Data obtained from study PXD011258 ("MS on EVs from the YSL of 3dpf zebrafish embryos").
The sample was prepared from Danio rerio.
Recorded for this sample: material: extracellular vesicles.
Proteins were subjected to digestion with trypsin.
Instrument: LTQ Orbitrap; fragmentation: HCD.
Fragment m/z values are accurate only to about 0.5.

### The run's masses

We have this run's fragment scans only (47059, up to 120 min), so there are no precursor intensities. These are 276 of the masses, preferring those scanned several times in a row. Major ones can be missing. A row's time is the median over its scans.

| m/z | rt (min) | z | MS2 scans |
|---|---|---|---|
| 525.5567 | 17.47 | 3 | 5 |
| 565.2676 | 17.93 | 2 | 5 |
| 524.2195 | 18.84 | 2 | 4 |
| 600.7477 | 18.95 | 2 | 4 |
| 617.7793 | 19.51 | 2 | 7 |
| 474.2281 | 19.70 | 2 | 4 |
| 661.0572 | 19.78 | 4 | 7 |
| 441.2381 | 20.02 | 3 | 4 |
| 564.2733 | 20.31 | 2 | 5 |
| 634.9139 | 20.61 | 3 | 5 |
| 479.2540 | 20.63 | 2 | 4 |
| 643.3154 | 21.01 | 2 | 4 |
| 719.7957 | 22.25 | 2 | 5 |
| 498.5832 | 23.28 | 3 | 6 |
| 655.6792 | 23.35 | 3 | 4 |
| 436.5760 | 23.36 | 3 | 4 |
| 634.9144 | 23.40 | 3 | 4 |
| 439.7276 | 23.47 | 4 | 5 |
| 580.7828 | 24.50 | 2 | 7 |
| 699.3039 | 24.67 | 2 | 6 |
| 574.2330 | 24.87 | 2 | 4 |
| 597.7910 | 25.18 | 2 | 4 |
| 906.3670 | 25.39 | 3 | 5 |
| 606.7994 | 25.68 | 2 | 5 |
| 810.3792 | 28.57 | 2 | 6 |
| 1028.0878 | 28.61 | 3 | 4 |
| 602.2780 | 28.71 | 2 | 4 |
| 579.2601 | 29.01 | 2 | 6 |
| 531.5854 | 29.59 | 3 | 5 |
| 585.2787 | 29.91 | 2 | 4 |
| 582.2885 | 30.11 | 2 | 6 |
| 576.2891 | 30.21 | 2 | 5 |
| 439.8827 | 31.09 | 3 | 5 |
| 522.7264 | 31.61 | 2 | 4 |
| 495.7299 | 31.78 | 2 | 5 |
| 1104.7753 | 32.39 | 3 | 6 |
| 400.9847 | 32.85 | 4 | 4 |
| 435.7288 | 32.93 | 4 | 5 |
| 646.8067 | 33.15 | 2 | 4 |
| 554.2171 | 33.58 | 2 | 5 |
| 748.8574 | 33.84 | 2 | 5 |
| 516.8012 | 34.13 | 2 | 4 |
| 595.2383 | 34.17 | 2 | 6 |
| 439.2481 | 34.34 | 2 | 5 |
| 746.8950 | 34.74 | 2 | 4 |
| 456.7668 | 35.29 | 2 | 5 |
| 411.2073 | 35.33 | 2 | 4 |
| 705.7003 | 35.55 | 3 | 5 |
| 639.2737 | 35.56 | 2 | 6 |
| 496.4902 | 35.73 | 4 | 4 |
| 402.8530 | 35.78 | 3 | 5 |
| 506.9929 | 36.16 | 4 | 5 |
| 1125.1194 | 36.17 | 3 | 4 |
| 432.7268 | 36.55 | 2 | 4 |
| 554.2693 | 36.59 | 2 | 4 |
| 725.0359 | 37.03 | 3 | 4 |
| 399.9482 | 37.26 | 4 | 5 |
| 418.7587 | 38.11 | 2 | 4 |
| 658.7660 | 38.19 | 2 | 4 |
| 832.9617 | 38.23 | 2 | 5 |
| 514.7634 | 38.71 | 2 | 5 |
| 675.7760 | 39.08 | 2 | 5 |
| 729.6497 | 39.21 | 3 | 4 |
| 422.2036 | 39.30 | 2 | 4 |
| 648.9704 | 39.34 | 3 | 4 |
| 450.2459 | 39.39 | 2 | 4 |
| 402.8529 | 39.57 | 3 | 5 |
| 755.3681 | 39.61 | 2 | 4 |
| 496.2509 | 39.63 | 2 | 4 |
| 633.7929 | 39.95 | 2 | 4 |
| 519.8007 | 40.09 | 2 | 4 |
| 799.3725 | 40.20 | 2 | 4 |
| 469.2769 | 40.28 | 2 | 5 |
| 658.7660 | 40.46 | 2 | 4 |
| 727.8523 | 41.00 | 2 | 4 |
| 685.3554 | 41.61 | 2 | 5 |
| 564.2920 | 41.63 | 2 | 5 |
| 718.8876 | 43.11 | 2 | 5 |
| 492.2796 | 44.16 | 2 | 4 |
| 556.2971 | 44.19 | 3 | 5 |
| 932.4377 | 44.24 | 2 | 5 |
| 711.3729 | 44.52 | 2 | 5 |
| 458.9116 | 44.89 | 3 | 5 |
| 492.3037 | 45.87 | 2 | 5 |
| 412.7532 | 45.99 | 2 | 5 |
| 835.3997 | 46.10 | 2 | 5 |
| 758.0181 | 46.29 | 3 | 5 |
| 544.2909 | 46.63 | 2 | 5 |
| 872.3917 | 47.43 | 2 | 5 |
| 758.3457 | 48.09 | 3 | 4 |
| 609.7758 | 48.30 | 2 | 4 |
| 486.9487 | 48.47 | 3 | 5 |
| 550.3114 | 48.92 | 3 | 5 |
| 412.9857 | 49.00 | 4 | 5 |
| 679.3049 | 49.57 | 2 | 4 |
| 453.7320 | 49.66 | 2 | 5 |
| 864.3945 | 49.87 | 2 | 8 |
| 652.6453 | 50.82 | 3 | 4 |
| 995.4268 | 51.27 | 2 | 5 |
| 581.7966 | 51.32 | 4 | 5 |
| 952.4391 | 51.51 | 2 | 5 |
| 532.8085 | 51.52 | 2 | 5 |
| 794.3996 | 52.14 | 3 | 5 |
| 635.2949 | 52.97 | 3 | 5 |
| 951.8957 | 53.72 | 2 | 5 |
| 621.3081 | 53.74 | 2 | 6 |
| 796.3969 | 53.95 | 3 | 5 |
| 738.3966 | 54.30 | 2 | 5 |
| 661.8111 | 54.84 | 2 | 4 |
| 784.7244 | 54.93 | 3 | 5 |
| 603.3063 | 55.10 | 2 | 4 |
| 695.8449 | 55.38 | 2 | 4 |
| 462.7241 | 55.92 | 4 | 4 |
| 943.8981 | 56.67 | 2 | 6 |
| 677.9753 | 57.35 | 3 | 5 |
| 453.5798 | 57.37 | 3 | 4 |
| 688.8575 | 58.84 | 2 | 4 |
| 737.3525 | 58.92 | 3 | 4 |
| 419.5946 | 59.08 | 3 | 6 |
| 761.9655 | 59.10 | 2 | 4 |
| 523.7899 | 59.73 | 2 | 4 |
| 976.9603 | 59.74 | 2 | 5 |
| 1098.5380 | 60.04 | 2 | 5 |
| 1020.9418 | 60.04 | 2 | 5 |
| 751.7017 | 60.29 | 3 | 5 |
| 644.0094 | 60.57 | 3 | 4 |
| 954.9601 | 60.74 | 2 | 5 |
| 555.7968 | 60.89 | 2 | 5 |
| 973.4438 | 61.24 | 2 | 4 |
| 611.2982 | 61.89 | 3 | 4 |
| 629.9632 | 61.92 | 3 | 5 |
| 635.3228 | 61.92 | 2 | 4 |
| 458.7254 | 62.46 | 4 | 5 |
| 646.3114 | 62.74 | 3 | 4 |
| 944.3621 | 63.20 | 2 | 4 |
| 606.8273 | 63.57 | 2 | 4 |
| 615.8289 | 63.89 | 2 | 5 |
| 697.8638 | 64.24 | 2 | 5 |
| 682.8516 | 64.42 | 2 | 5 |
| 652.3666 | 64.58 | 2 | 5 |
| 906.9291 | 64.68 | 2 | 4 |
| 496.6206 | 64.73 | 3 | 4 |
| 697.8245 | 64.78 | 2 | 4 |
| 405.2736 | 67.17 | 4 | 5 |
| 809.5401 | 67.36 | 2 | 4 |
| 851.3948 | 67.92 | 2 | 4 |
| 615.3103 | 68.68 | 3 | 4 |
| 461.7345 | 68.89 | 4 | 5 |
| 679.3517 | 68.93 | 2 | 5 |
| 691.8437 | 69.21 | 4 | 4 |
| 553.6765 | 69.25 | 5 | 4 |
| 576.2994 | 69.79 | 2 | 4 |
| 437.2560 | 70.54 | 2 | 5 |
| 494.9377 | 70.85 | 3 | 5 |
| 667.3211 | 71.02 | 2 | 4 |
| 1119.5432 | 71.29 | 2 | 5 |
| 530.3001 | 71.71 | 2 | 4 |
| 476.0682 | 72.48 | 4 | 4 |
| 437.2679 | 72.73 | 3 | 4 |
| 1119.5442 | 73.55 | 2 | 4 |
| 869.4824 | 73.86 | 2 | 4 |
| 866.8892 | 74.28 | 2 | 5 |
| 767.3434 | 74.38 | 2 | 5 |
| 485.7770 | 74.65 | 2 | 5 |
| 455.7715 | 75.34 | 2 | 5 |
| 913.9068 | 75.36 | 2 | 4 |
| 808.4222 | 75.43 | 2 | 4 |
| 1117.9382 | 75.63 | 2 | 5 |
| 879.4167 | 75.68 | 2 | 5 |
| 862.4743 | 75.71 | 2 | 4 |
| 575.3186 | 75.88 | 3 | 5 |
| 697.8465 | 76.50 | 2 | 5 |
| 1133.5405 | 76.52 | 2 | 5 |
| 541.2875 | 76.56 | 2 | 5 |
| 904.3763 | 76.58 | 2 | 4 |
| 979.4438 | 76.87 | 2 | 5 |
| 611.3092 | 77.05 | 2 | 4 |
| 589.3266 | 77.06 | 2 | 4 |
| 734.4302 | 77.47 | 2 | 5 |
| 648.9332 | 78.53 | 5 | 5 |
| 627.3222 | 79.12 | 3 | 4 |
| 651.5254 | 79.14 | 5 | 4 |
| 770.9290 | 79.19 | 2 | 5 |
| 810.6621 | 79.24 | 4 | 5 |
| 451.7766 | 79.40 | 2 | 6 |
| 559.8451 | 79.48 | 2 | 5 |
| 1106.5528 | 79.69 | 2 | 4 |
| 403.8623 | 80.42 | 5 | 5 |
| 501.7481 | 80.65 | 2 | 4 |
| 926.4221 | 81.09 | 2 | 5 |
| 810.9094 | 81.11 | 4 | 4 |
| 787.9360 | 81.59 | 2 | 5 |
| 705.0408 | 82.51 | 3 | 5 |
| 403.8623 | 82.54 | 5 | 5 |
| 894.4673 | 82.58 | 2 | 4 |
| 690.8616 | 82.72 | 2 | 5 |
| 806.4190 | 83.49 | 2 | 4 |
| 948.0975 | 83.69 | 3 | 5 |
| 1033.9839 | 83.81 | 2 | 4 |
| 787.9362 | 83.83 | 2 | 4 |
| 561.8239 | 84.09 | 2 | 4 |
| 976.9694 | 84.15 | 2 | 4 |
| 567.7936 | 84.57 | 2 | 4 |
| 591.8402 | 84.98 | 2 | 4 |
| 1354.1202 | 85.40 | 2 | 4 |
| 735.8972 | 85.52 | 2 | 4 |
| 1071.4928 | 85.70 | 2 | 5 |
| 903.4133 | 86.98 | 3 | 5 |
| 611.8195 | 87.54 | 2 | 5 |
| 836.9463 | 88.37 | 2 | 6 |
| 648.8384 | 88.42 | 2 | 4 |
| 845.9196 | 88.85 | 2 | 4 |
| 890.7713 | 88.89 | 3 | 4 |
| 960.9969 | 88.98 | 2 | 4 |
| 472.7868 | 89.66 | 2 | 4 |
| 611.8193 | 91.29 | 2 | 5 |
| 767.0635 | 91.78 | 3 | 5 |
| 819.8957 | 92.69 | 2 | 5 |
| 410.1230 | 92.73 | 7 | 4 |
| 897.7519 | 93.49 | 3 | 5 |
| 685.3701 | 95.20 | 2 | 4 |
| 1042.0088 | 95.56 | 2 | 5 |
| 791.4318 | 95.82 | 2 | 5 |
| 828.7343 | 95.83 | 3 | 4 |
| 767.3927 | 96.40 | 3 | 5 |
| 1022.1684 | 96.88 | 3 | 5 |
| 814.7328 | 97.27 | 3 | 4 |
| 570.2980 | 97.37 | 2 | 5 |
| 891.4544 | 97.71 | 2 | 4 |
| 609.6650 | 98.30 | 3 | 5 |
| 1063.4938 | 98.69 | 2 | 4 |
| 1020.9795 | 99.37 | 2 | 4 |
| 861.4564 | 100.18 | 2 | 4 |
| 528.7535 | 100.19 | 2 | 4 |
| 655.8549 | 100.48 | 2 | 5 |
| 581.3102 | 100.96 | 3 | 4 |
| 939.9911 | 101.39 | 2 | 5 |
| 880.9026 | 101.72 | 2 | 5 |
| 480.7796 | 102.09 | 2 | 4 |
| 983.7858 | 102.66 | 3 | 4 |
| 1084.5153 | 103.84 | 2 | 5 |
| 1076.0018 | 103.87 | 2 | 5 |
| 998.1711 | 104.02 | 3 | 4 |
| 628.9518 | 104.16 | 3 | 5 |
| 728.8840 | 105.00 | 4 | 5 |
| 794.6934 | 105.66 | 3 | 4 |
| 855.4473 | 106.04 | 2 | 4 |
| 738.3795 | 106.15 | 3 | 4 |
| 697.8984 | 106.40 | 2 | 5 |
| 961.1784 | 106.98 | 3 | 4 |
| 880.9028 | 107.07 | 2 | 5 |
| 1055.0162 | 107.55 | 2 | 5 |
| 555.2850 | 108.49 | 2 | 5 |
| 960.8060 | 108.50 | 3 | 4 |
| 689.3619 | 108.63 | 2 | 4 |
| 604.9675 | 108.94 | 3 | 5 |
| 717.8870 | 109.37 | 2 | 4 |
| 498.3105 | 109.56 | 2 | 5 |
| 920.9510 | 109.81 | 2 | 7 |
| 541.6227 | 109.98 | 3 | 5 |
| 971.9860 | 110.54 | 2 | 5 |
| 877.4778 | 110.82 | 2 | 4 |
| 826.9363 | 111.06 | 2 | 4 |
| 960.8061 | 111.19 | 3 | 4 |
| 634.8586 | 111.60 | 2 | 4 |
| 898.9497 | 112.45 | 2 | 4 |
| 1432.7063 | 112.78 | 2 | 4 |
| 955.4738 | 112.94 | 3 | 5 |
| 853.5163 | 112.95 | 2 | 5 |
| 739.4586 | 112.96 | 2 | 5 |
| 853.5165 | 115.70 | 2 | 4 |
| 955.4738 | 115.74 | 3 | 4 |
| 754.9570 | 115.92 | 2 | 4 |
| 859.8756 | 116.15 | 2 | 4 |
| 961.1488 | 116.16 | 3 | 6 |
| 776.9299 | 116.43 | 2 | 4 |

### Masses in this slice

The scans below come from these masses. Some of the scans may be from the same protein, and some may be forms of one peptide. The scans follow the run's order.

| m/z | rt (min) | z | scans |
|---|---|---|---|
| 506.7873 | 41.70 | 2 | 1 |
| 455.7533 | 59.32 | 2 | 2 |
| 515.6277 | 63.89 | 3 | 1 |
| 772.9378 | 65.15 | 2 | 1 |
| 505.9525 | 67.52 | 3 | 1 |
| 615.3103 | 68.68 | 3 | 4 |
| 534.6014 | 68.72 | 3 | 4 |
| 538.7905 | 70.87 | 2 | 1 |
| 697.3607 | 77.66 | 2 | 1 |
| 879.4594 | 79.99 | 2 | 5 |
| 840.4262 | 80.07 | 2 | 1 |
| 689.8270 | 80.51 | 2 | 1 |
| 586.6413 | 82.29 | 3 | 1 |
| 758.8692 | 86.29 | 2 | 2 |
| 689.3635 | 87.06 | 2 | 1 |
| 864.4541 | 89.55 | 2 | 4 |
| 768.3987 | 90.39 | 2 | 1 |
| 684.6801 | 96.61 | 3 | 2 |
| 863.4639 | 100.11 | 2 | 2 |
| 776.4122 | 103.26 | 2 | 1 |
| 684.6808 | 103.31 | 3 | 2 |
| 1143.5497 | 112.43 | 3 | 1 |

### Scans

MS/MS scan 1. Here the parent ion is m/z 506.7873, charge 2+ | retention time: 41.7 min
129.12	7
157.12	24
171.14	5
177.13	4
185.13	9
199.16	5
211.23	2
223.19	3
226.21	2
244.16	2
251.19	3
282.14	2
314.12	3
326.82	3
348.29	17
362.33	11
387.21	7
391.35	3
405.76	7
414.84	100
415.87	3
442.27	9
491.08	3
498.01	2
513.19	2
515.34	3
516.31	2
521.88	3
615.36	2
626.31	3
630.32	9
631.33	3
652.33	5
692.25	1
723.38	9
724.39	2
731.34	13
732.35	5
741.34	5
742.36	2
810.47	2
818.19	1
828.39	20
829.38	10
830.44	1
Fragment matches: 177.13 = y(2) +AS | 387.21 = y(4) +PL | 515.34 = y(5) +K | 630.32 = y(6) +D | 731.34 = y(7) +T | 828.39 = y(8) +P | 414.84 = y(8)²⁺ | 185.13 = b(2) +AL | 282.14 = b(3) +P | 626.31 = b(6) +TDK | 723.38 = b(7) +P | 362.33 = b(7)²⁺ | 810.47 = y(8)-H2O | 157.12 = a(2) | 631.33 = y(6)+i | 724.39 = b(7)+i | 732.35 = y(7)+i | 829.38 = y(8)+i
Suggested sequence: ALPTDKPLAS [secure, 99%]
From: Vitellogenin 1 (vtg1, Q1LWN2)

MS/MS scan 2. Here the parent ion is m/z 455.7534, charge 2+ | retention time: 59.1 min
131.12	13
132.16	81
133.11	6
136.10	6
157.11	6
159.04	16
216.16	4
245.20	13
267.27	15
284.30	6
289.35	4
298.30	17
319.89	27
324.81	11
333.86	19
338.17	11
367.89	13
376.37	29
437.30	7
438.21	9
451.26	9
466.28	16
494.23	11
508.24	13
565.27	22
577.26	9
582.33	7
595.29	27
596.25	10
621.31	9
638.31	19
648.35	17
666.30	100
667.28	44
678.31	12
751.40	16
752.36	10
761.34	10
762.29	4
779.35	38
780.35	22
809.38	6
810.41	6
Fragment matches: 132.16 = y(1) +L | 245.20 = y(2) +L | 582.33 = y(5) +HEA | 809.38 = y(8) +GGI | 159.04 = b(2) +TG | 216.16 = b(3) +G | 466.28 = b(5) +IH | 595.29 = b(6) +E | 666.30 = b(7) +A | 333.86 = b(7)²⁺ | 779.35 = b(8) +L | 577.26 = b(6)-H2O | 648.35 = b(7)-H2O | 761.34 = b(8)-H2O | 131.12 = a(2) | 438.21 = a(5) | 638.31 = a(7) | 751.40 = a(8) | 298.30 = y(3)-H2O or b(6)²⁺ | 596.25 = b(6)+i | 667.28 = b(7)+i | 762.29 = b(8)-H2O+i | 780.35 = b(8)+i
Suggested sequence: TGGIHEALL [secure, 99%]
From: Vitellogenin 1 (vtg1, Q1LWN2)

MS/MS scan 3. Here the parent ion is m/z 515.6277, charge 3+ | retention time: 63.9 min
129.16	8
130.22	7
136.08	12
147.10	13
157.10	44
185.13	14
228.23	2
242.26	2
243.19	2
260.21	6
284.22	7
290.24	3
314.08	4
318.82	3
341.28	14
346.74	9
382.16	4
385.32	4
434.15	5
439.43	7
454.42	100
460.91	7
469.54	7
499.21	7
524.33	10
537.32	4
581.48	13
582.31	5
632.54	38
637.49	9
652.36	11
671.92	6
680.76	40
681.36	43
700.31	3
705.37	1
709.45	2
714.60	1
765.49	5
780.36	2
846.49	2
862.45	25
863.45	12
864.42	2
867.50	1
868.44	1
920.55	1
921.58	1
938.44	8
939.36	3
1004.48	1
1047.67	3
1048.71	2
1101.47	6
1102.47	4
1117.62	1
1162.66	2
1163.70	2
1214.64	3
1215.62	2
Against scan 1, the neutral mass is about 532.30 Da heavier. Shared peaks include that scan's b(2). Shifted by that mass, divided by the ion's charge: that scan's y(5) to 1047.67 (y(9) here), y(6) to 1162.66 (y(10) here), y(8)²⁺ to 681.36 (y(12)²⁺ here).
Fragment matches: 147.10 = y(1) +K | 260.21 = y(2) +L | 652.36 = y(6) | 765.49 = y(7) +L | 862.45 = y(8) +P | 1047.67 = y(9) +K[+57.0215] | 524.33 = y(9)²⁺ | 1162.66 = y(10) +D | 632.54 = y(11)²⁺ +T | 681.36 = y(12)²⁺ +P | 454.42 = y(12)³⁺ | 185.13 = b(2) +AL | 780.36 = b(7) | 129.16 = y(1)-H2O | 242.26 = y(2)-H2O | 671.92 = y(12)-H2O²⁺ | 157.10 = a(2) | 581.48 = y(5) or y(10)²⁺ | 136.08 = immonium Y | 863.45 = y(8)+i | 1048.71 = y(9)+i | 1163.70 = y(10)+i
Suggested sequence: ALPTDK[+57.0215]PLASAYLK [favoured, 70%]; else ALPTD[+57.0215]KPLASAYLK [outside chance, 5%]
Positional isomers that this scan does not fully resolve.
From: Vitellogenin 1 (vtg1, Q1LWN2), if the peptide is right

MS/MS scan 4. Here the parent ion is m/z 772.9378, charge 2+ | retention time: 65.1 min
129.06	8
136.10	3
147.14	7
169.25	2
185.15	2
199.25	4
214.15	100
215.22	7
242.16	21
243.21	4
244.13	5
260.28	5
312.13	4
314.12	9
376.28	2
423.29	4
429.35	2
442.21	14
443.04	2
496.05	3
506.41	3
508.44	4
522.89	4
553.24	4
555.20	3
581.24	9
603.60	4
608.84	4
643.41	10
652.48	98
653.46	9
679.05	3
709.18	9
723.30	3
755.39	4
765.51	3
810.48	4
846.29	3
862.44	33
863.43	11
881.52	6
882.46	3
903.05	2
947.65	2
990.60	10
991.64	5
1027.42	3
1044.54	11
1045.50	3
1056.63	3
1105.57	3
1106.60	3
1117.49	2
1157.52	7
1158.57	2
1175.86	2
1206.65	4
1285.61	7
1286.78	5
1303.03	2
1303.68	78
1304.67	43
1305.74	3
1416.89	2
Fragment matches: 147.14 = y(1) +K | 260.28 = y(2) +L | 423.29 = y(3) +Y | 581.24 = y(5) +SA | 765.51 = y(7) +LA | 862.44 = y(8) +P | 990.60 = y(9) +K | 1206.65 = y(11) +TD | 1303.68 = y(12) +P | 1416.89 = y(13) +L | 709.18 = y(13)²⁺ | 242.16 = b(2) +[+57.0215]-AL | 555.20 = b(5) +PTD | 1285.61 = b(12) | 947.65 = b(9)-NH3 | 214.15 = a(2) | 643.41 = b(12)²⁺ or y(12)-H2O²⁺ | 652.48 = y(6) or y(12)²⁺ | 136.10 = immonium Y | 863.43 = y(8)+i | 991.64 = y(9)+i | 1304.67 = y(12)+i
Suggested sequence: [+57.0215]-ALPTDKPLASAYLK [probable, 85%]
From: Vitellogenin 1 (vtg1, Q1LWN2)

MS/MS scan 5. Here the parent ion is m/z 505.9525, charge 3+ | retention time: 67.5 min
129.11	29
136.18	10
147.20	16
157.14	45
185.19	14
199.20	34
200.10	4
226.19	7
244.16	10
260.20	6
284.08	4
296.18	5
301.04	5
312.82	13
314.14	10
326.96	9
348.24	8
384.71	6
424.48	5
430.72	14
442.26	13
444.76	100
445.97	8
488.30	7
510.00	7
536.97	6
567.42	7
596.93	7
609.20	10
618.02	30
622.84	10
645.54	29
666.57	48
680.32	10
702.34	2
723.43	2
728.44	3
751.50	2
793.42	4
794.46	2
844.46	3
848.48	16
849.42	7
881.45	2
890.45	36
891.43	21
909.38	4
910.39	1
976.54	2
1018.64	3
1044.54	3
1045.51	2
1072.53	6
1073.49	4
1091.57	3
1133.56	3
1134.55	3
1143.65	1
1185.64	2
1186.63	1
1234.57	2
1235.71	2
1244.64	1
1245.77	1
Relative to scan 1, this peptide measures about 503.28 Da heavier. Shared peaks include that scan's b(2) and b(7). Moved by the same mass: that scan's y(2) to 680.32 (y(6) here), y(4) to 890.45 (y(8) here), y(5) to 1018.64 (y(9) here), y(6) to 1133.56 (y(10) here), y(7) to 1234.57 (y(11) here).
Fragment matches: 147.20 = y(1) +K | 260.20 = y(2) +L | 609.20 = y(5) +S[+27.9949]AY | 680.32 = y(6) +A | 793.42 = y(7) +L | 890.45 = y(8) +P | 1018.64 = y(9) +K | 510.00 = y(9)²⁺ | 1133.56 = y(10) +D | 567.42 = y(10)²⁺ | 1234.57 = y(11) +T | 618.02 = y(11)²⁺ | 666.57 = y(12)²⁺ +P | 444.76 = y(12)³⁺ | 185.19 = b(2) +AL | 314.14 = b(6)²⁺ | 723.43 = b(7) +P | 129.11 = y(1)-H2O | 157.14 = a(2) | 136.18 = immonium Y | 794.46 = y(7)+i | 891.43 = y(8)+i | 1235.71 = y(11)+i
Suggested sequence: ALPTDKPLAS[+27.9949]AYLK [favoured, 75%]
From: Vitellogenin 1 (vtg1, Q1LWN2), if the peptide is right

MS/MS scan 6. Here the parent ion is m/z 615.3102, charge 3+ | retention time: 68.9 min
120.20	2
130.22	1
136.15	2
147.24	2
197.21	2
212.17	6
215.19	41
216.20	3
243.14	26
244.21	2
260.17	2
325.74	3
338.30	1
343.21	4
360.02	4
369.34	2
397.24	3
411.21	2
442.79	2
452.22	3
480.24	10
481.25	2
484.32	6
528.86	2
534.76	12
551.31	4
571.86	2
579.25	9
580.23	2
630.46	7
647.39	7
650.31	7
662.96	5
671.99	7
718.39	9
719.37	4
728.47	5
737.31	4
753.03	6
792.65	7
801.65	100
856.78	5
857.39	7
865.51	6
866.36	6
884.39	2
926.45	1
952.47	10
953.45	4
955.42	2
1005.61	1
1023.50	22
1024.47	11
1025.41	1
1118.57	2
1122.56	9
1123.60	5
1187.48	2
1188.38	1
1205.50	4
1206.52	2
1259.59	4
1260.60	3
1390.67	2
Fragment matches: 260.17 = y(2) +IK | 397.24 = y(3) +H | 484.32 = y(4) +S | 647.39 = y(5) +Y | 718.39 = y(6) +A | 865.51 = y(7) +F | 952.47 = y(8) +S | 1023.50 = y(9) +A | 1122.56 = y(10) +V | 1259.59 = y(11) +H | 1390.67 = y(12) +M | 753.03 = y(13)²⁺ +N | 801.65 = y(14)²⁺ +P | 534.76 = y(14)³⁺ | 243.14 = b(2) +IE | 671.99 = b(12)-H2O²⁺ | 215.19 = a(2) | 120.20 = immonium F | 136.15 = immonium Y | 719.37 = y(6)+i | 953.45 = y(8)+i | 1024.47 = y(9)+i | 1123.60 = y(10)+i | 1260.60 = y(11)+i
Suggested sequence: IEPNMHVASFAYSHIK [secure, 99%]
From: Vitellogenin 1 (vtg1, Q1LWN2)

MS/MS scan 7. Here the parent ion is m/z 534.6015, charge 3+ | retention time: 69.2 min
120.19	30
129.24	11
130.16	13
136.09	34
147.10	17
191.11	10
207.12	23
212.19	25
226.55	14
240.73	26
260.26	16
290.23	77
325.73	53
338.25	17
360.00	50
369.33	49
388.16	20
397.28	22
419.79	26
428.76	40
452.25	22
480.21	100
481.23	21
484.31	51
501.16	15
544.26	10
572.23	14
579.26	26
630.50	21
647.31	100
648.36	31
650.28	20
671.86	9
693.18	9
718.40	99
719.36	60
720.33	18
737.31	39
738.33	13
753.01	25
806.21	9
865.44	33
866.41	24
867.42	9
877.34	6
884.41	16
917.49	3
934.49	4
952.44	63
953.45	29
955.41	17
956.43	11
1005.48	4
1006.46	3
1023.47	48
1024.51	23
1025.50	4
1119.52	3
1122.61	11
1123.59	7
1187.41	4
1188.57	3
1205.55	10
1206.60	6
Against scan 6, this peptide measures about 242.13 Da lighter. Recurring here: scan 6's y(4), y(5), y(6), y(7), y(8), y(9), y(10) and y(13)²⁺.
Fragment matches: 147.10 = y(1) +K | 260.26 = y(2) +I | 397.28 = y(3) +H | 484.31 = y(4) +S | 647.31 = y(5) +Y | 718.40 = y(6) +A | 865.44 = y(7) +F | 952.44 = y(8) +S | 1023.47 = y(9) +A | 1122.61 = y(10) +V | 630.50 = y(11)²⁺ +H | 753.01 = y(13)²⁺ +NM | 212.19 = b(2) +PN | 480.21 = b(4) +MH | 240.73 = b(4)²⁺ | 579.26 = b(5) +V | 290.23 = b(5)²⁺ | 650.28 = b(6) +A | 325.73 = b(6)²⁺ | 737.31 = b(7) +S | 369.33 = b(7)²⁺ | 884.41 = b(8) +F | 955.41 = b(9) +A | 1205.55 = b(11) +YS | 671.86 = b(12)²⁺ +H | 934.49 = y(8)-H2O | 1005.48 = y(9)-H2O | 120.19 = immonium F | 136.09 = immonium Y | 481.23 = b(4)+i | 648.36 = y(5)+i | 719.36 = y(6)+i | 738.33 = b(7)+i | 953.45 = y(8)+i | 956.43 = b(9)+i | 1024.51 = y(9)+i | 1123.59 = y(10)+i | 1206.60 = b(11)+i
Suggested sequence: PNMHVASFAYSHIK [secure, 99%]
From: Vitellogenin 1 (vtg1, Q1LWN2)

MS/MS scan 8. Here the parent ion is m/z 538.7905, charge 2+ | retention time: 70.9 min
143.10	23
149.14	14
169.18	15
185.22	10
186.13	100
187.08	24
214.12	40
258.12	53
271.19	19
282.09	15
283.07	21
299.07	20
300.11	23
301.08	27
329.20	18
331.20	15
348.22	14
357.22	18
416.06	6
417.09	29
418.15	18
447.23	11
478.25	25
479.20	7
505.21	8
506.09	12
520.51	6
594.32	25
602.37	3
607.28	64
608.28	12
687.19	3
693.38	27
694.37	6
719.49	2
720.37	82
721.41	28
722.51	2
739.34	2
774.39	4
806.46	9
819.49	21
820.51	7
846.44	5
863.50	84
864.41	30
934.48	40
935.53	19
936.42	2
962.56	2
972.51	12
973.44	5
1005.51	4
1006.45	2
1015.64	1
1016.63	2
Fragment matches: 331.20 = y(3) +GVR | 478.25 = y(4) +F | 607.28 = y(5) +E | 720.37 = y(6) +I | 819.49 = y(7) +V | 934.48 = y(8) +D | 1005.51 = y(9) +A | 143.10 = b(2) +AA | 258.12 = b(3) +D | 357.22 = b(4) +V | 329.20 = a(4) | 479.20 = y(4)+i | 608.28 = y(5)+i | 721.41 = y(6)+i | 820.51 = y(7)+i | 935.53 = y(8)+i | 1006.45 = y(9)+i
Suggested sequence: AADVIEFGVR [secure, 99%]
From: Vitellogenin 1 (vtg1, Q1LWN2)

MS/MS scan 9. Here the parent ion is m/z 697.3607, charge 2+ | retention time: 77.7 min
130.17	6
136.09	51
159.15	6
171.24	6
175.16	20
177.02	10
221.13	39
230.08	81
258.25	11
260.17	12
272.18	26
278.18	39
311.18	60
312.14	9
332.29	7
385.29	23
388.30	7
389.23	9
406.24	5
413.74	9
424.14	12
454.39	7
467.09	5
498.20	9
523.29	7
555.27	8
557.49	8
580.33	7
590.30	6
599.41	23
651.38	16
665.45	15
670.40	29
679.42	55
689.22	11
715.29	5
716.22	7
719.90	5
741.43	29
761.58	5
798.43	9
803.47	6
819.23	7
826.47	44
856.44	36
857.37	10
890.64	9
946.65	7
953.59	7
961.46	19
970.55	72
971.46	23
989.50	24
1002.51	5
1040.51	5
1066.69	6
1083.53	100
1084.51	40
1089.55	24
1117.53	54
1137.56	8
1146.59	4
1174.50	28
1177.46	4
Fragment matches: 175.16 = y(1) +R | 272.18 = y(2) +P | 385.29 = y(3) +L | 498.20 = y(4) +I | 599.41 = y(5) +T | 670.40 = y(6) +A | 741.43 = y(7) +A | 856.44 = y(8) +D | 970.55 = y(9) +N | 1083.53 = y(10) +I | 311.18 = b(2) +YM[+15.9949] | 424.14 = b(3) +I | 953.59 = y(9)-NH3 | 1066.69 = y(10)-NH3 | 406.24 = b(3)-H2O | 857.37 = y(8)+i | 971.46 = y(9)+i | 1084.51 = y(10)+i
Suggested sequence: YM[+15.9949]INDAATILPR [secure, 99%]
From: Vitellogenin 1 (vtg1, Q1LWN2)

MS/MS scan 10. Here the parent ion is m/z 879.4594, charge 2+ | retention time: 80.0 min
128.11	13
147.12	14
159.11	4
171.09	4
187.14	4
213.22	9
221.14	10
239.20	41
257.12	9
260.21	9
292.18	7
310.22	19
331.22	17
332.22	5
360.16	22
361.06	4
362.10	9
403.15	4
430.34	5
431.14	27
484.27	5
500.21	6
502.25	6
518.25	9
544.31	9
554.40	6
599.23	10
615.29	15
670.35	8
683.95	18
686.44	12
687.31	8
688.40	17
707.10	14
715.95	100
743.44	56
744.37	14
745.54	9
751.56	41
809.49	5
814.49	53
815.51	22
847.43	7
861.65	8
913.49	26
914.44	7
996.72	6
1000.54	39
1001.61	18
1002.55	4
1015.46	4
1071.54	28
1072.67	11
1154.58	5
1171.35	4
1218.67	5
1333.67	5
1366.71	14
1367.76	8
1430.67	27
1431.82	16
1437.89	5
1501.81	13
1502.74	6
Fragment matches: 147.12 = y(1) +K | 260.21 = y(2) +I | 331.22 = y(3) +A | 430.34 = y(4) +V | 544.31 = y(5) +N | 615.29 = y(6) +A | 686.44 = y(7) +A | 743.44 = y(8) +G | 814.49 = y(9) +A | 913.49 = y(10) +V | 1000.54 = y(11) +S | 1071.54 = y(12) +A | 1218.67 = y(13) +M[+15.9949] | 1333.67 = y(14) +D | 1430.67 = y(15) +P | 715.95 = y(15)²⁺ | 1501.81 = y(16) +A | 751.56 = y(16)²⁺ | 257.12 = b(2) +[+42.0106]-IT | 687.31 = b(6) | 1015.46 = b(10) | 239.20 = b(2)-H2O | 310.22 = b(3)-H2O | 670.35 = b(6)-NH3 | 128.11 = a(1) | 744.37 = y(8)+i | 815.51 = y(9)+i | 914.44 = y(10)+i | 1001.61 = y(11)+i | 1072.67 = y(12)+i | 1431.82 = y(15)+i | 1502.74 = y(16)+i
Suggested sequence: [+42.0106]-ITAPDM[+15.9949]ASVAGAANVAIK [uncertain, 55%]
From: Vitellogenin 1 (vtg1, Q1LWN2), if the peptide is right

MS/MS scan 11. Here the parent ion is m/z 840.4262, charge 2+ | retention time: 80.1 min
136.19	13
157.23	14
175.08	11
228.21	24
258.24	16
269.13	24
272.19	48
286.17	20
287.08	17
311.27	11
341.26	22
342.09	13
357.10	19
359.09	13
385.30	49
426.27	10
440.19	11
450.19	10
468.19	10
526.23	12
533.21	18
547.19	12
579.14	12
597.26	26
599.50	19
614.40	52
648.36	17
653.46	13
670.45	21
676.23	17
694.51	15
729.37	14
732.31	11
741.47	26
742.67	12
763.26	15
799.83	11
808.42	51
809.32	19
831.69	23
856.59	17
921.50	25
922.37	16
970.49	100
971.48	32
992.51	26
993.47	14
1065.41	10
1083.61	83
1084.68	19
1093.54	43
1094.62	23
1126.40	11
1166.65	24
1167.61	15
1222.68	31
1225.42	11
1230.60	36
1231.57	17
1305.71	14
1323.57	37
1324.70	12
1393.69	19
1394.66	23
Relative to scan 9, the neutral mass is about 286.13 Da heavier. The peaks in common include scan 9's y(2), y(3), y(5), y(6), y(7), y(8), y(9) and y(10). Moved by the same mass: that scan's b(2) to 597.26 (b(6) here).
Fragment matches: 175.08 = y(1) +R | 272.19 = y(2) +P | 385.30 = y(3) +L | 599.50 = y(5) +TI | 670.45 = y(6) +A | 741.47 = y(7) +A | 856.59 = y(8) +D | 970.49 = y(9) +N | 1083.61 = y(10) +I | 1230.60 = y(11) +M[+15.9949] | 1393.69 = y(12) +Y | 450.19 = b(5) | 597.26 = b(6) +M[+15.9949] | 653.46 = y(6)-NH3 | 269.13 = b(4)-H2O | 579.14 = b(6)-H2O | 992.51 = b(10)-H2O | 831.69 = p-H2O²⁺ | 136.19 = immonium Y | 971.48 = y(9)+i | 993.47 = b(10)-H2O+i | 1084.68 = y(10)+i | 1231.57 = y(11)+i
Suggested sequence: AGSAYM[+15.9949]INDAATILPR [secure, 99%]
From: Vitellogenin 1 (vtg1, Q1LWN2)

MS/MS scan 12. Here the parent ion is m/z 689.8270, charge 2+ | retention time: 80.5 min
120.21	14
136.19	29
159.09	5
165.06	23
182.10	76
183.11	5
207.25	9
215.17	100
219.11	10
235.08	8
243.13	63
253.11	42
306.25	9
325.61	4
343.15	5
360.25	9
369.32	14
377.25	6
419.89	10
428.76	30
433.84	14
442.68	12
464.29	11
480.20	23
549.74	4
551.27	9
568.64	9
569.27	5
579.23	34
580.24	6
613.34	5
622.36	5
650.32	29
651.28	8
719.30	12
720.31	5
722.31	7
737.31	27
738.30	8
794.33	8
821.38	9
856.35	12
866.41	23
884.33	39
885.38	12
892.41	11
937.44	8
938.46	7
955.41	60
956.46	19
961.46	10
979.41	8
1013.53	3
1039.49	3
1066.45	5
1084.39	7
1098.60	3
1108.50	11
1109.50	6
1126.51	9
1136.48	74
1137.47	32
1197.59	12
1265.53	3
Compared with scan 6, this peptide measures about 465.27 Da lighter. The peaks in common include that scan's b(2). Shifted by that mass: scan 6's y(5) to 182.10 (y(1) here), y(6) to 253.11 (y(2) here), y(11) to 794.33 (y(7) here).
Fragment matches: 182.10 = y(1) +Y | 253.11 = y(2) +A | 794.33 = y(7) | 1039.49 = y(9) +NM | 1136.48 = y(10) +P | 1265.53 = y(11) +E | 243.13 = b(2) +IE | 722.31 = b(6) | 821.38 = b(7) +V | 892.41 = b(8) +A | 979.41 = b(9) +S | 1126.51 = b(10) +F | 1197.59 = b(11) +A | 165.06 = y(1)-NH3 | 235.08 = y(2)-H2O | 961.46 = b(9)-H2O | 1108.50 = b(10)-H2O | 215.17 = a(2) | 1098.60 = a(10) | 120.21 = immonium F | 136.19 = immonium Y | 1137.47 = y(10)+i
Suggested sequence: IEPNMHVASFAY [secure, 99%]
From: Vitellogenin 1 (vtg1, Q1LWN2)

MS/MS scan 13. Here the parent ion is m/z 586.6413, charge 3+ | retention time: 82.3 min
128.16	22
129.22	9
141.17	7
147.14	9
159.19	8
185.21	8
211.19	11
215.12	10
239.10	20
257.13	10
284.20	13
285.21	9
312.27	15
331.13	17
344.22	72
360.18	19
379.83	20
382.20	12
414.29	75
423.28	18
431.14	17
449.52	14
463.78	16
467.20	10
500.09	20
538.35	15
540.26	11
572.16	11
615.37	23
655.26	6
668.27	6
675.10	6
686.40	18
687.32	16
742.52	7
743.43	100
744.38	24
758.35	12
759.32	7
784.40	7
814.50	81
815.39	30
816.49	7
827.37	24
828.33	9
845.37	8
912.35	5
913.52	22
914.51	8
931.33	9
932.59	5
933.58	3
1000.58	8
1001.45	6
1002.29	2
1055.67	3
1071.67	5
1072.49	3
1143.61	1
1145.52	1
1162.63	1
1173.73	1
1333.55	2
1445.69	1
Fragment matches: 147.14 = y(1) +K | 331.13 = y(3) +AI | 615.37 = y(6) +ANV | 686.40 = y(7) +A | 743.43 = y(8) +G | 814.50 = y(9) +A | 913.52 = y(10) +V | 1000.58 = y(11) +S | 1071.67 = y(12) +A | 1333.55 = y(14) +DM[+15.9949] | 257.13 = b(2) +[+42.0106]-IT | 540.26 = b(5) +APD | 758.35 = b(7) +M[+15.9949]A | 379.83 = b(7)²⁺ | 845.37 = b(8) +S | 423.28 = b(8)²⁺ | 1072.49 = b(11) +VAG | 1143.61 = b(12) +A | 572.16 = b(12)²⁺ | 742.52 = y(16)-H2O²⁺ | 239.10 = b(2)-H2O | 827.37 = b(8)-H2O | 414.29 = b(8)-H2O²⁺ | 463.78 = b(9)-H2O²⁺ | 128.16 = a(1) | 744.38 = y(8)+i | 759.32 = b(7)+i | 815.39 = y(9)+i | 828.33 = b(8)-H2O+i | 914.51 = y(10)+i | 1001.45 = y(11)+i
Suggested sequence: [+42.0106]-ITAPDM[+15.9949]ASVAGAANVAIK [favoured, 75%]
From: Vitellogenin 1 (vtg1, Q1LWN2), if the peptide is right

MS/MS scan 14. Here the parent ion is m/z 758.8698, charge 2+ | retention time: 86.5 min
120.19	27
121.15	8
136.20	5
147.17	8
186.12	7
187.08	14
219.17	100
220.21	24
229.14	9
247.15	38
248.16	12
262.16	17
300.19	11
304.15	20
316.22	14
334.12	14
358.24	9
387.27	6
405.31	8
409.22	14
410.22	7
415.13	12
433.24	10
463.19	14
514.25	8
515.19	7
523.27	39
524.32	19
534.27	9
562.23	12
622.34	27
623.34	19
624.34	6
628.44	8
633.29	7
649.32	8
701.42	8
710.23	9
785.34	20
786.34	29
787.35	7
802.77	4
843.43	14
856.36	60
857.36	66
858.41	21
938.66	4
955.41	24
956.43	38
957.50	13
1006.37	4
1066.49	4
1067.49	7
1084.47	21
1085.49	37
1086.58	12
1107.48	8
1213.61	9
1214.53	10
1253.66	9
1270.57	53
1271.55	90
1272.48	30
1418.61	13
Fragment matches: 147.17 = y(1) +K | 262.16 = y(2) +D | 409.22 = y(3) +F | 523.27 = y(4) +N | 622.34 = y(5) +V | 785.34 = y(6) +Y | 856.36 = y(7) +A | 955.41 = y(8) +V | 1084.47 = y(9) +E | 1213.61 = y(10) +Q[+0.9840] | 1270.57 = y(11) +G | 247.15 = b(2) +VF | 304.15 = b(3) +G | 433.24 = b(4) +Q[+0.9840] | 562.23 = b(5) +E | 1066.49 = y(9)-H2O | 1067.49 = y(9)-NH3 | 229.14 = b(2)-H2O | 415.13 = b(4)-H2O | 219.17 = a(2) | 405.31 = a(4) | 534.27 = a(5) | 633.29 = a(6) | 120.19 = immonium F | 136.20 = immonium Y
Suggested sequence: VFGQ[+0.9840]EVAYVNFDK [probable, 95%]
From: Vitellogenin 1 (vtg1, Q1LWN2)

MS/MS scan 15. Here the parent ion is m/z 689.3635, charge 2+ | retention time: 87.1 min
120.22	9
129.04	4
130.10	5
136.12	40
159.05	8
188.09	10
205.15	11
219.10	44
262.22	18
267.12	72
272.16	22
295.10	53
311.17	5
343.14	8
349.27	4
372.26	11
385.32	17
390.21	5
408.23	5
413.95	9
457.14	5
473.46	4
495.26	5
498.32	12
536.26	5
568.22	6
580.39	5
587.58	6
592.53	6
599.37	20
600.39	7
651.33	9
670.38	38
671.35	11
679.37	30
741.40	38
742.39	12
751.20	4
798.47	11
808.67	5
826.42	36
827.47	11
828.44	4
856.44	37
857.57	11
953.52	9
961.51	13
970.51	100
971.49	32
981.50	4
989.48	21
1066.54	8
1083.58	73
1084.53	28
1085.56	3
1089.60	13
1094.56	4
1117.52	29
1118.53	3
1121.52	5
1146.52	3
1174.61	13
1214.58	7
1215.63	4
Relative to scan 9, the neutral mass is about 15.99 Da lighter. Shared peaks include scan 9's y(3), y(4), y(5), y(6), y(7), y(8), y(9) and y(10). Shifted by that mass: that scan's b(2) to 295.10, b(3) to 408.23.
Fragment matches: 272.16 = y(2) +PR | 385.32 = y(3) +L | 498.32 = y(4) +I | 599.37 = y(5) +T | 670.38 = y(6) +A | 741.40 = y(7) +A | 856.44 = y(8) +D | 970.51 = y(9) +N | 1083.58 = y(10) +I | 1214.58 = y(11) +M | 295.10 = b(2) +YM | 408.23 = b(3) +I | 953.52 = y(9)-NH3 | 1066.54 = y(10)-NH3 | 390.21 = b(3)-H2O | 1089.60 = b(10)-NH3 | 267.12 = a(2) | 600.39 = y(5)+i | 671.35 = y(6)+i | 742.39 = y(7)+i | 857.57 = y(8)+i | 971.49 = y(9)+i | 1084.53 = y(10)+i | 1215.63 = y(11)+i
Suggested sequence: YMINDAATILPR [secure, 99%]
From: Vitellogenin 1 (vtg1, Q1LWN2)

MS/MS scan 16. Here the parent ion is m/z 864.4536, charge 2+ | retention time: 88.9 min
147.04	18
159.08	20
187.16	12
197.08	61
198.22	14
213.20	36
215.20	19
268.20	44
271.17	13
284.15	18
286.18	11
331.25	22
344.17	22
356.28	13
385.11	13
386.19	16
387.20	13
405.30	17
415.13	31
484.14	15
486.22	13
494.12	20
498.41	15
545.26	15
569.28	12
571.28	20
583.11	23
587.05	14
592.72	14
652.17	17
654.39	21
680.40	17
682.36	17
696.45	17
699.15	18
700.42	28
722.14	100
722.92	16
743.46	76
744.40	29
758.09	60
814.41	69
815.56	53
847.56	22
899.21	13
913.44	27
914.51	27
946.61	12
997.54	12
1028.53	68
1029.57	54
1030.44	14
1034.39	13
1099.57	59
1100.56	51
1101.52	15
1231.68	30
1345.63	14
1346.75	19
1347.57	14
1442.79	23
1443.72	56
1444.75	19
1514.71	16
Fragment matches: 147.04 = y(1) +K | 331.25 = y(3) +AI | 743.46 = y(8) | 814.41 = y(9) +A | 913.44 = y(10) +V | 1028.53 = y(11) +S[+27.9949] | 1099.57 = y(12) +A | 1345.63 = y(14) +DM | 1442.79 = y(15) +P | 722.14 = y(15)²⁺ | 215.20 = b(2) +IT | 286.18 = b(3) +A | 498.41 = b(5) +PD | 700.42 = b(7) +MA | 197.08 = b(2)-H2O | 268.20 = b(3)-H2O | 682.36 = b(7)-H2O | 187.16 = a(2) | 744.40 = y(8)+i | 1029.57 = y(11)+i | 1100.56 = y(12)+i
Suggested sequence: ITAPDMAS[+27.9949]VAGAANVAIK [probable, 90%]
From: Vitellogenin 1 (vtg1, Q1LWN2)

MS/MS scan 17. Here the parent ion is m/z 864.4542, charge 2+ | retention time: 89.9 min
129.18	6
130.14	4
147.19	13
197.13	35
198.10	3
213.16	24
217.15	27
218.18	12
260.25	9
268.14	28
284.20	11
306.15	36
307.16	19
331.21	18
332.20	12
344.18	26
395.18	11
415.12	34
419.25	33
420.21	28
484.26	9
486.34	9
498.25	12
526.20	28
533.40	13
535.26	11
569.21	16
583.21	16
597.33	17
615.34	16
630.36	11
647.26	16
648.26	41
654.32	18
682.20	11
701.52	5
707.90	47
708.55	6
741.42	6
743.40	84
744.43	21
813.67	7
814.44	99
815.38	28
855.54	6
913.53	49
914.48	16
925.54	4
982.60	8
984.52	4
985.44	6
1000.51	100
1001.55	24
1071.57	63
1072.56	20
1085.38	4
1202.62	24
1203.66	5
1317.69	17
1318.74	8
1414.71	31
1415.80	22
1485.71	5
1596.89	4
Same precursor as scan 16. A modification may sit on another residue here, which would move the fragments between the two sites. The peaks in common include that scan's y(1), y(3), y(8), y(9) and y(10).
Fragment matches: 147.19 = y(1) +K | 260.25 = y(2) +I | 331.21 = y(3) +A | 615.34 = y(6) +ANV | 743.40 = y(8) +GA | 814.44 = y(9) +A | 913.53 = y(10) +V | 1000.51 = y(11) +S | 1071.57 = y(12) +A | 1202.62 = y(13) +M | 1317.69 = y(14) +D | 1414.71 = y(15) +P | 707.90 = y(15)²⁺ | 1485.71 = y(16) +A | 526.20 = b(5) | 985.44 = b(10) | 129.18 = y(1)-H2O | 597.33 = y(6)-H2O | 982.60 = y(11)-H2O | 1596.89 = y(17)-H2O | 498.25 = a(5) | 855.54 = p-H2O²⁺ | 744.43 = y(8)+i | 1001.55 = y(11)+i | 1072.56 = y(12)+i | 1203.66 = y(13)+i | 1318.74 = y(14)+i | 1415.80 = y(15)+i
Suggested sequence: IT[+27.9949]APDMASVAGAANVAIK [favoured, 75%]; else [+27.9949]-ITAPDMASVAGAANVAIK [outside chance, 5%]
Positional isomers that this scan does not fully resolve.
From: Vitellogenin 1 (vtg1, Q1LWN2), if the peptide is right

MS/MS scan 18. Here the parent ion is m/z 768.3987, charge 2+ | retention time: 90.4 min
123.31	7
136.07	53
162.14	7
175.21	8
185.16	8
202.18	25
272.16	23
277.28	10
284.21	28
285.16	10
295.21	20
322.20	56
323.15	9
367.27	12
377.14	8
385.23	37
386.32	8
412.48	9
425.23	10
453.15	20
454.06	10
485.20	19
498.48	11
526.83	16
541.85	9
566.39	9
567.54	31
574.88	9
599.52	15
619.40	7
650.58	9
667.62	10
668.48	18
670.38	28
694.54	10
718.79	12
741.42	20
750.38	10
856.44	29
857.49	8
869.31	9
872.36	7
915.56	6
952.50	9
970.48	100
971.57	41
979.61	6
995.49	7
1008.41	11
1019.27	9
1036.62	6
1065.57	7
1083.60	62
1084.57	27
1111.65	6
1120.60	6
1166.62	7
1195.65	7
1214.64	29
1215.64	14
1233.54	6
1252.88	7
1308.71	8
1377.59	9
Compared with scan 15, this peptide measures about 158.07 Da heavier. The peaks in common include scan 15's y(3), y(4), y(6), y(7), y(8), y(9), y(10) and y(11). Moved by the same mass: that scan's b(2) to 453.15 (b(4) here), b(3) to 566.39 (b(5) here).
Fragment matches: 175.21 = y(1) +R | 272.16 = y(2) +P | 385.23 = y(3) +L | 498.48 = y(4) +I | 670.38 = y(6) +AT | 741.42 = y(7) +A | 856.44 = y(8) +D | 970.48 = y(9) +N | 1083.60 = y(10) +I | 1214.64 = y(11) +M | 1377.59 = y(12) +Y | 322.20 = b(3) +SAY | 453.15 = b(4) +M | 566.39 = b(5) +I | 367.27 = y(3)-H2O | 952.50 = y(9)-H2O | 1065.57 = y(10)-H2O | 425.23 = a(4) | 136.07 = immonium Y | 386.32 = y(3)+i | 857.49 = y(8)+i | 971.57 = y(9)+i | 1084.57 = y(10)+i | 1215.64 = y(11)+i
Suggested sequence: SAYMINDAATILPR [secure, 99%]
From: Vitellogenin 1 (vtg1, Q1LWN2)

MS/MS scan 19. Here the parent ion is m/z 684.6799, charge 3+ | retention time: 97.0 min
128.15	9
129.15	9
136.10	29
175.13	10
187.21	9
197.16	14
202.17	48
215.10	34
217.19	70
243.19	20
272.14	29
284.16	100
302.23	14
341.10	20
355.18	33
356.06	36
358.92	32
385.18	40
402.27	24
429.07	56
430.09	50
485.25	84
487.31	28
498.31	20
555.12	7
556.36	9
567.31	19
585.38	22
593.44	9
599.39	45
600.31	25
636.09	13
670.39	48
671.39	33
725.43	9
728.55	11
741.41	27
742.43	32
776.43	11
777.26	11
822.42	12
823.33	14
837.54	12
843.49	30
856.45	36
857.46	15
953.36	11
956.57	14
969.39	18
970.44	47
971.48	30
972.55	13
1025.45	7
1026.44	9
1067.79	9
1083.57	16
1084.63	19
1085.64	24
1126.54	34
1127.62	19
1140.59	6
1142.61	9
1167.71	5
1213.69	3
Compared with scan 11, this peptide measures about 372.18 Da heavier. The peaks in common include that scan's y(2), y(3), y(5), y(6), y(7), y(8), y(9) and y(10). Shifted by that mass: that scan's b(5) to 822.42 (b(9) here), b(6) to 969.39 (b(10) here).
Fragment matches: 175.13 = y(1) +R | 272.14 = y(2) +P | 385.18 = y(3) +L | 498.31 = y(4) +I | 599.39 = y(5) +T | 670.39 = y(6) +A | 741.41 = y(7) +A | 856.45 = y(8) +D | 970.44 = y(9) +N | 1083.57 = y(10) +I | 776.43 = y(14)²⁺ | 302.23 = b(3) +MIG | 187.21 = b(4)²⁺ +A | 822.42 = b(9) | 969.39 = b(10) +M[+15.9949] | 485.25 = b(10)²⁺ | 1213.69 = y(11)-NH3 | 284.16 = b(3)-H2O | 355.18 = b(4)-H2O | 217.19 = a(2) | 136.10 = immonium Y | 857.46 = y(8)+i | 971.48 = y(9)+i
Suggested sequence: MIGAAGSAYM[+15.9949]INDAATILPR [secure, 99%]
From: Vitellogenin 1 (vtg1, Q1LWN2)

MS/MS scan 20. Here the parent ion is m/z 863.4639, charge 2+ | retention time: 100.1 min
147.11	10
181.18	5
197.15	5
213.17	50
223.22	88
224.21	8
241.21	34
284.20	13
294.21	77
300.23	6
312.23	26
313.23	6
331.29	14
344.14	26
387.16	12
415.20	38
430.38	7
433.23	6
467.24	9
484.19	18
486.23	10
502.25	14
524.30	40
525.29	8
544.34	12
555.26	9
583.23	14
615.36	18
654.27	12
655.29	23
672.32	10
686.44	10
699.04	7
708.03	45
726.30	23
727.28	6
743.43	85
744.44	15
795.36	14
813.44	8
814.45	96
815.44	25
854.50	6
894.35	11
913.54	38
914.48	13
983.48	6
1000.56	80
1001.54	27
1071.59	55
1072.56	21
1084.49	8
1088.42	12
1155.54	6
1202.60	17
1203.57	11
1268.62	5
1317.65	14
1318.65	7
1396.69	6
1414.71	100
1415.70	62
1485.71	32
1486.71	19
Compared with scan 16, the neutral mass is about 1.98 Da lighter. Recurring here: scan 16's y(1), y(3), y(8), y(9) and y(10).
Fragment matches: 147.11 = y(1) +K | 331.29 = y(3) +AI | 430.38 = y(4) +V | 544.34 = y(5) +N | 615.36 = y(6) +A | 686.44 = y(7) +A | 743.43 = y(8) +G | 814.45 = y(9) +A | 913.54 = y(10) +V | 1000.56 = y(11) +S | 1071.59 = y(12) +A | 1202.60 = y(13) +M | 1317.65 = y(14) +D | 1414.71 = y(15) +P | 708.03 = y(15)²⁺ | 1485.71 = y(16) +A | 241.21 = b(2) +[+26.0157]-IT | 312.23 = b(3) +A | 524.30 = b(5) +PD | 655.29 = b(6) +M | 726.30 = b(7) +A | 813.44 = b(8) +S | 983.48 = b(10) +VA | 1396.69 = y(15)-H2O | 699.04 = y(15)-H2O²⁺ | 223.22 = b(2)-H2O | 294.21 = b(3)-H2O | 795.36 = b(8)-H2O | 894.35 = b(9)-H2O | 213.17 = a(2) | 284.20 = a(3) | 1268.62 = a(14) | 854.50 = p-H2O²⁺ | 525.29 = b(5)+i | 727.28 = b(7)+i | 744.44 = y(8)+i | 815.44 = y(9)+i | 914.48 = y(10)+i | 1001.54 = y(11)+i | 1072.56 = y(12)+i | 1203.57 = y(13)+i | 1318.65 = y(14)+i | 1415.70 = y(15)+i | 1486.71 = y(16)+i
Suggested sequence: [+26.0157]-ITAPDMASVAGAANVAIK [probable, 85%]
From: Vitellogenin 1 (vtg1, Q1LWN2)

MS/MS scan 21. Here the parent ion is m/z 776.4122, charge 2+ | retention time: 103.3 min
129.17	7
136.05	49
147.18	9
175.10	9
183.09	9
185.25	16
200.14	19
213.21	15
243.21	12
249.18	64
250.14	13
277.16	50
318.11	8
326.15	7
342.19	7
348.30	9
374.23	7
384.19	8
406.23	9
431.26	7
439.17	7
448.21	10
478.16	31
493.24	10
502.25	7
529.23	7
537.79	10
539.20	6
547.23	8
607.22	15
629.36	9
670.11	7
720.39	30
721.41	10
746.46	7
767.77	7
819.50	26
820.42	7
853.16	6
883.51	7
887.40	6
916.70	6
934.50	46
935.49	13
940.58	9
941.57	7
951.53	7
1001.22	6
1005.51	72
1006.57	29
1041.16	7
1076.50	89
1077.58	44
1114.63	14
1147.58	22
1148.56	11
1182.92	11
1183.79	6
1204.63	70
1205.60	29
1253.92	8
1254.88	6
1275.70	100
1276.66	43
Against scan 8, the neutral mass is about 475.24 Da heavier. Shared peaks include scan 8's y(4), y(5), y(6), y(7), y(8) and y(9).
Fragment matches: 175.10 = y(1) +R | 478.16 = y(4) +FGV | 607.22 = y(5) +E | 720.39 = y(6) +I | 819.50 = y(7) +V | 934.50 = y(8) +D | 1005.51 = y(9) +A | 1076.50 = y(10) +A | 1147.58 = y(11) +A | 1204.63 = y(12) +G | 1275.70 = y(13) +A | 277.16 = b(2) +YL | 348.30 = b(3) +A | 547.23 = b(6) +GAA | 629.36 = y(13)-H2O²⁺ | 529.23 = b(6)-H2O | 249.18 = a(2) | 448.21 = a(5) | 721.41 = y(6)+i | 820.42 = y(7)+i | 935.49 = y(8)+i | 1006.57 = y(9)+i | 1077.58 = y(10)+i | 1148.56 = y(11)+i | 1205.60 = y(12)+i | 1276.66 = y(13)+i
Suggested sequence: YLAGAAADVIEFGVR [secure, 99%]
From: Vitellogenin 1 (vtg1, Q1LWN2)

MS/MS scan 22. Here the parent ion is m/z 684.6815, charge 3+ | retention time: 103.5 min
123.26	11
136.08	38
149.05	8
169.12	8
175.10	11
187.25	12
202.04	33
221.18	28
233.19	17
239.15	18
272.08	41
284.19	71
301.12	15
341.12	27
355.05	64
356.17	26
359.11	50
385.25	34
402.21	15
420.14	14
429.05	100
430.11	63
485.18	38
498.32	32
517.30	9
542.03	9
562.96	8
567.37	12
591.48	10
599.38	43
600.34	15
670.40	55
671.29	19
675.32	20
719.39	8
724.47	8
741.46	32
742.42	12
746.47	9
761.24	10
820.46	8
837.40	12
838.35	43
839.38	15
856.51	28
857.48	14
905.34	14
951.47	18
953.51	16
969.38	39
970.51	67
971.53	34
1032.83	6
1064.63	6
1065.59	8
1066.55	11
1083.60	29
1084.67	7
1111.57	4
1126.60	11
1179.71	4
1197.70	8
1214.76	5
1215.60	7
The same precursor as scan 19, but 6 min later. A modification may sit on another residue here, which would move the fragments between the two sites. The peaks in common include scan 19's y(3), y(4), y(5), y(6), y(7), y(8), y(9) and y(10).
Fragment matches: 175.10 = y(1) +R | 272.08 = y(2) +P | 385.25 = y(3) +L | 498.32 = y(4) +I | 599.38 = y(5) +T | 670.40 = y(6) +A | 741.46 = y(7) +A | 856.51 = y(8) +D | 970.51 = y(9) +N | 1083.60 = y(10) +I | 1214.76 = y(11) +M | 517.30 = b(6) | 675.32 = b(8) +SA | 838.35 = b(9) +Y | 969.38 = b(10) +M | 485.18 = b(10)²⁺ | 542.03 = b(11)²⁺ +I | 724.47 = y(7)-NH3 | 1065.59 = y(10)-H2O | 1066.55 = y(10)-NH3 | 233.19 = a(2) | 136.08 = immonium Y | 600.34 = y(5)+i | 671.29 = y(6)+i | 742.42 = y(7)+i | 839.38 = b(9)+i | 857.48 = y(8)+i | 971.53 = y(9)+i | 1084.67 = y(10)+i
Suggested sequence: M[+15.9949]IGAAGSAYMINDAATILPR [secure, 98%]
From: Vitellogenin 1 (vtg1, Q1LWN2)

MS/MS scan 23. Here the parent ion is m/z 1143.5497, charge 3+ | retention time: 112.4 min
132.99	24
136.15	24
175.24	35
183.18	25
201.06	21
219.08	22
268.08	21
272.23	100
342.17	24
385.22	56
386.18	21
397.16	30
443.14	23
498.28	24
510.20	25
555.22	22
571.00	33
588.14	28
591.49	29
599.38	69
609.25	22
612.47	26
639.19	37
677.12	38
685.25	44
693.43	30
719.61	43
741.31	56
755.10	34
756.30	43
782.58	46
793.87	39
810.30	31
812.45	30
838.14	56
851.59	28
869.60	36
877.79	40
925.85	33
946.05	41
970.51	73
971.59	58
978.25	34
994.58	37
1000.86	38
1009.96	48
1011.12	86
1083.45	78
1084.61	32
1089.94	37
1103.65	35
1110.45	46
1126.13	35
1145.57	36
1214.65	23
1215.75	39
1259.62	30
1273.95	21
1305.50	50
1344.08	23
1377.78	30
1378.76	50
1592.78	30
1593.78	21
Relative to scan 18, this peptide measures about 1892.84 Da heavier. Shared peaks include scan 18's y(2), y(3), y(4), y(7), y(9), y(10), y(11) and y(12).
Fragment matches: 175.24 = y(1) +R | 272.23 = y(2) +P | 385.22 = y(3) +L | 498.28 = y(4) +I | 599.38 = y(5) +T | 741.31 = y(7) +AA | 970.51 = y(9) +ND | 1083.45 = y(10) +I | 1214.65 = y(11) +M | 1377.78 = y(12) +Y | 1592.78 = y(15) +GSA | 219.08 = b(2) +AF | 756.30 = b(6) | 201.06 = b(2)-H2O | 136.15 = immonium Y | 1084.61 = y(10)+i | 1593.78 = y(15)+i
Suggested sequence: AFQMDYYYTPLMIGAAGSAYMINDAATILPR [probable, 90%]
From: Vitellogenin 1 (vtg1, Q1LWN2)

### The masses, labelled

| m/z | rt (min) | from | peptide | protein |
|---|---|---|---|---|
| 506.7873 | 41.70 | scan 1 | ALPTDKPLAS | vtg1 |
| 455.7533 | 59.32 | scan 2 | TGGIHEALL | vtg1 |
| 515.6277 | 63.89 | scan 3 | ALPTDK[+57.0215]PLASAYLK (uncertain) | vtg1, if the peptide is right |
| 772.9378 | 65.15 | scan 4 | [+57.0215]-ALPTDKPLASAYLK | vtg1 |
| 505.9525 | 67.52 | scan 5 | ALPTDKPLAS[+27.9949]AYLK (uncertain) | vtg1, if the peptide is right |
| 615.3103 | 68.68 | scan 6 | IEPNMHVASFAYSHIK | vtg1 |
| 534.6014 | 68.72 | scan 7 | PNMHVASFAYSHIK | vtg1 |
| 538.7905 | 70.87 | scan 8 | AADVIEFGVR | vtg1 |
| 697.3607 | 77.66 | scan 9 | YM[+15.9949]INDAATILPR | vtg1 |
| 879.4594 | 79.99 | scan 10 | [+42.0106]-ITAPDM[+15.9949]ASVAGAANVAIK (uncertain) | vtg1, if the peptide is right |
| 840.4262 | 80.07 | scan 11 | AGSAYM[+15.9949]INDAATILPR | vtg1 |
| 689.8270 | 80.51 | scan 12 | IEPNMHVASFAY | vtg1 |
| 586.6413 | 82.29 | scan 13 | [+42.0106]-ITAPDM[+15.9949]ASVAGAANVAIK (uncertain) | vtg1, if the peptide is right |
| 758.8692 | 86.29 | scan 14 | VFGQ[+0.9840]EVAYVNFDK | vtg1 |
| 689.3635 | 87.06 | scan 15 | YMINDAATILPR | vtg1 |
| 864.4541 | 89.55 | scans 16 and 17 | ITAPDMAS[+27.9949]VAGAANVAIK | vtg1 |
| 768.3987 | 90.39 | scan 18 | SAYMINDAATILPR | vtg1 |
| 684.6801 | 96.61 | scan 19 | MIGAAGSAYM[+15.9949]INDAATILPR | vtg1 |
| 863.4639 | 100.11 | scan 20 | [+26.0157]-ITAPDMASVAGAANVAIK | vtg1 |
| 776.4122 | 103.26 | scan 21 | YLAGAAADVIEFGVR | vtg1 |
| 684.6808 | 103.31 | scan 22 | M[+15.9949]IGAAGSAYMINDAATILPR | vtg1 |
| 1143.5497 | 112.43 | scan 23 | AFQMDYYYTPLMIGAAGSAYMINDAATILPR | vtg1 |

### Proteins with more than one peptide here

- Scans 1, 2, 4, 6, 7, 8, 9, 11, 12, 14, 15, 16, 18, 19, 20, 21, 22 and 23: 15 peptides of Vitellogenin 1 (vtg1, Q1LWN2). These scans cover residues 577-592, 597-614, 630-660, 669-692 and 719-745 of its 1362 residues. Scans 3, 5, 10, 13 and 17 may belong here too.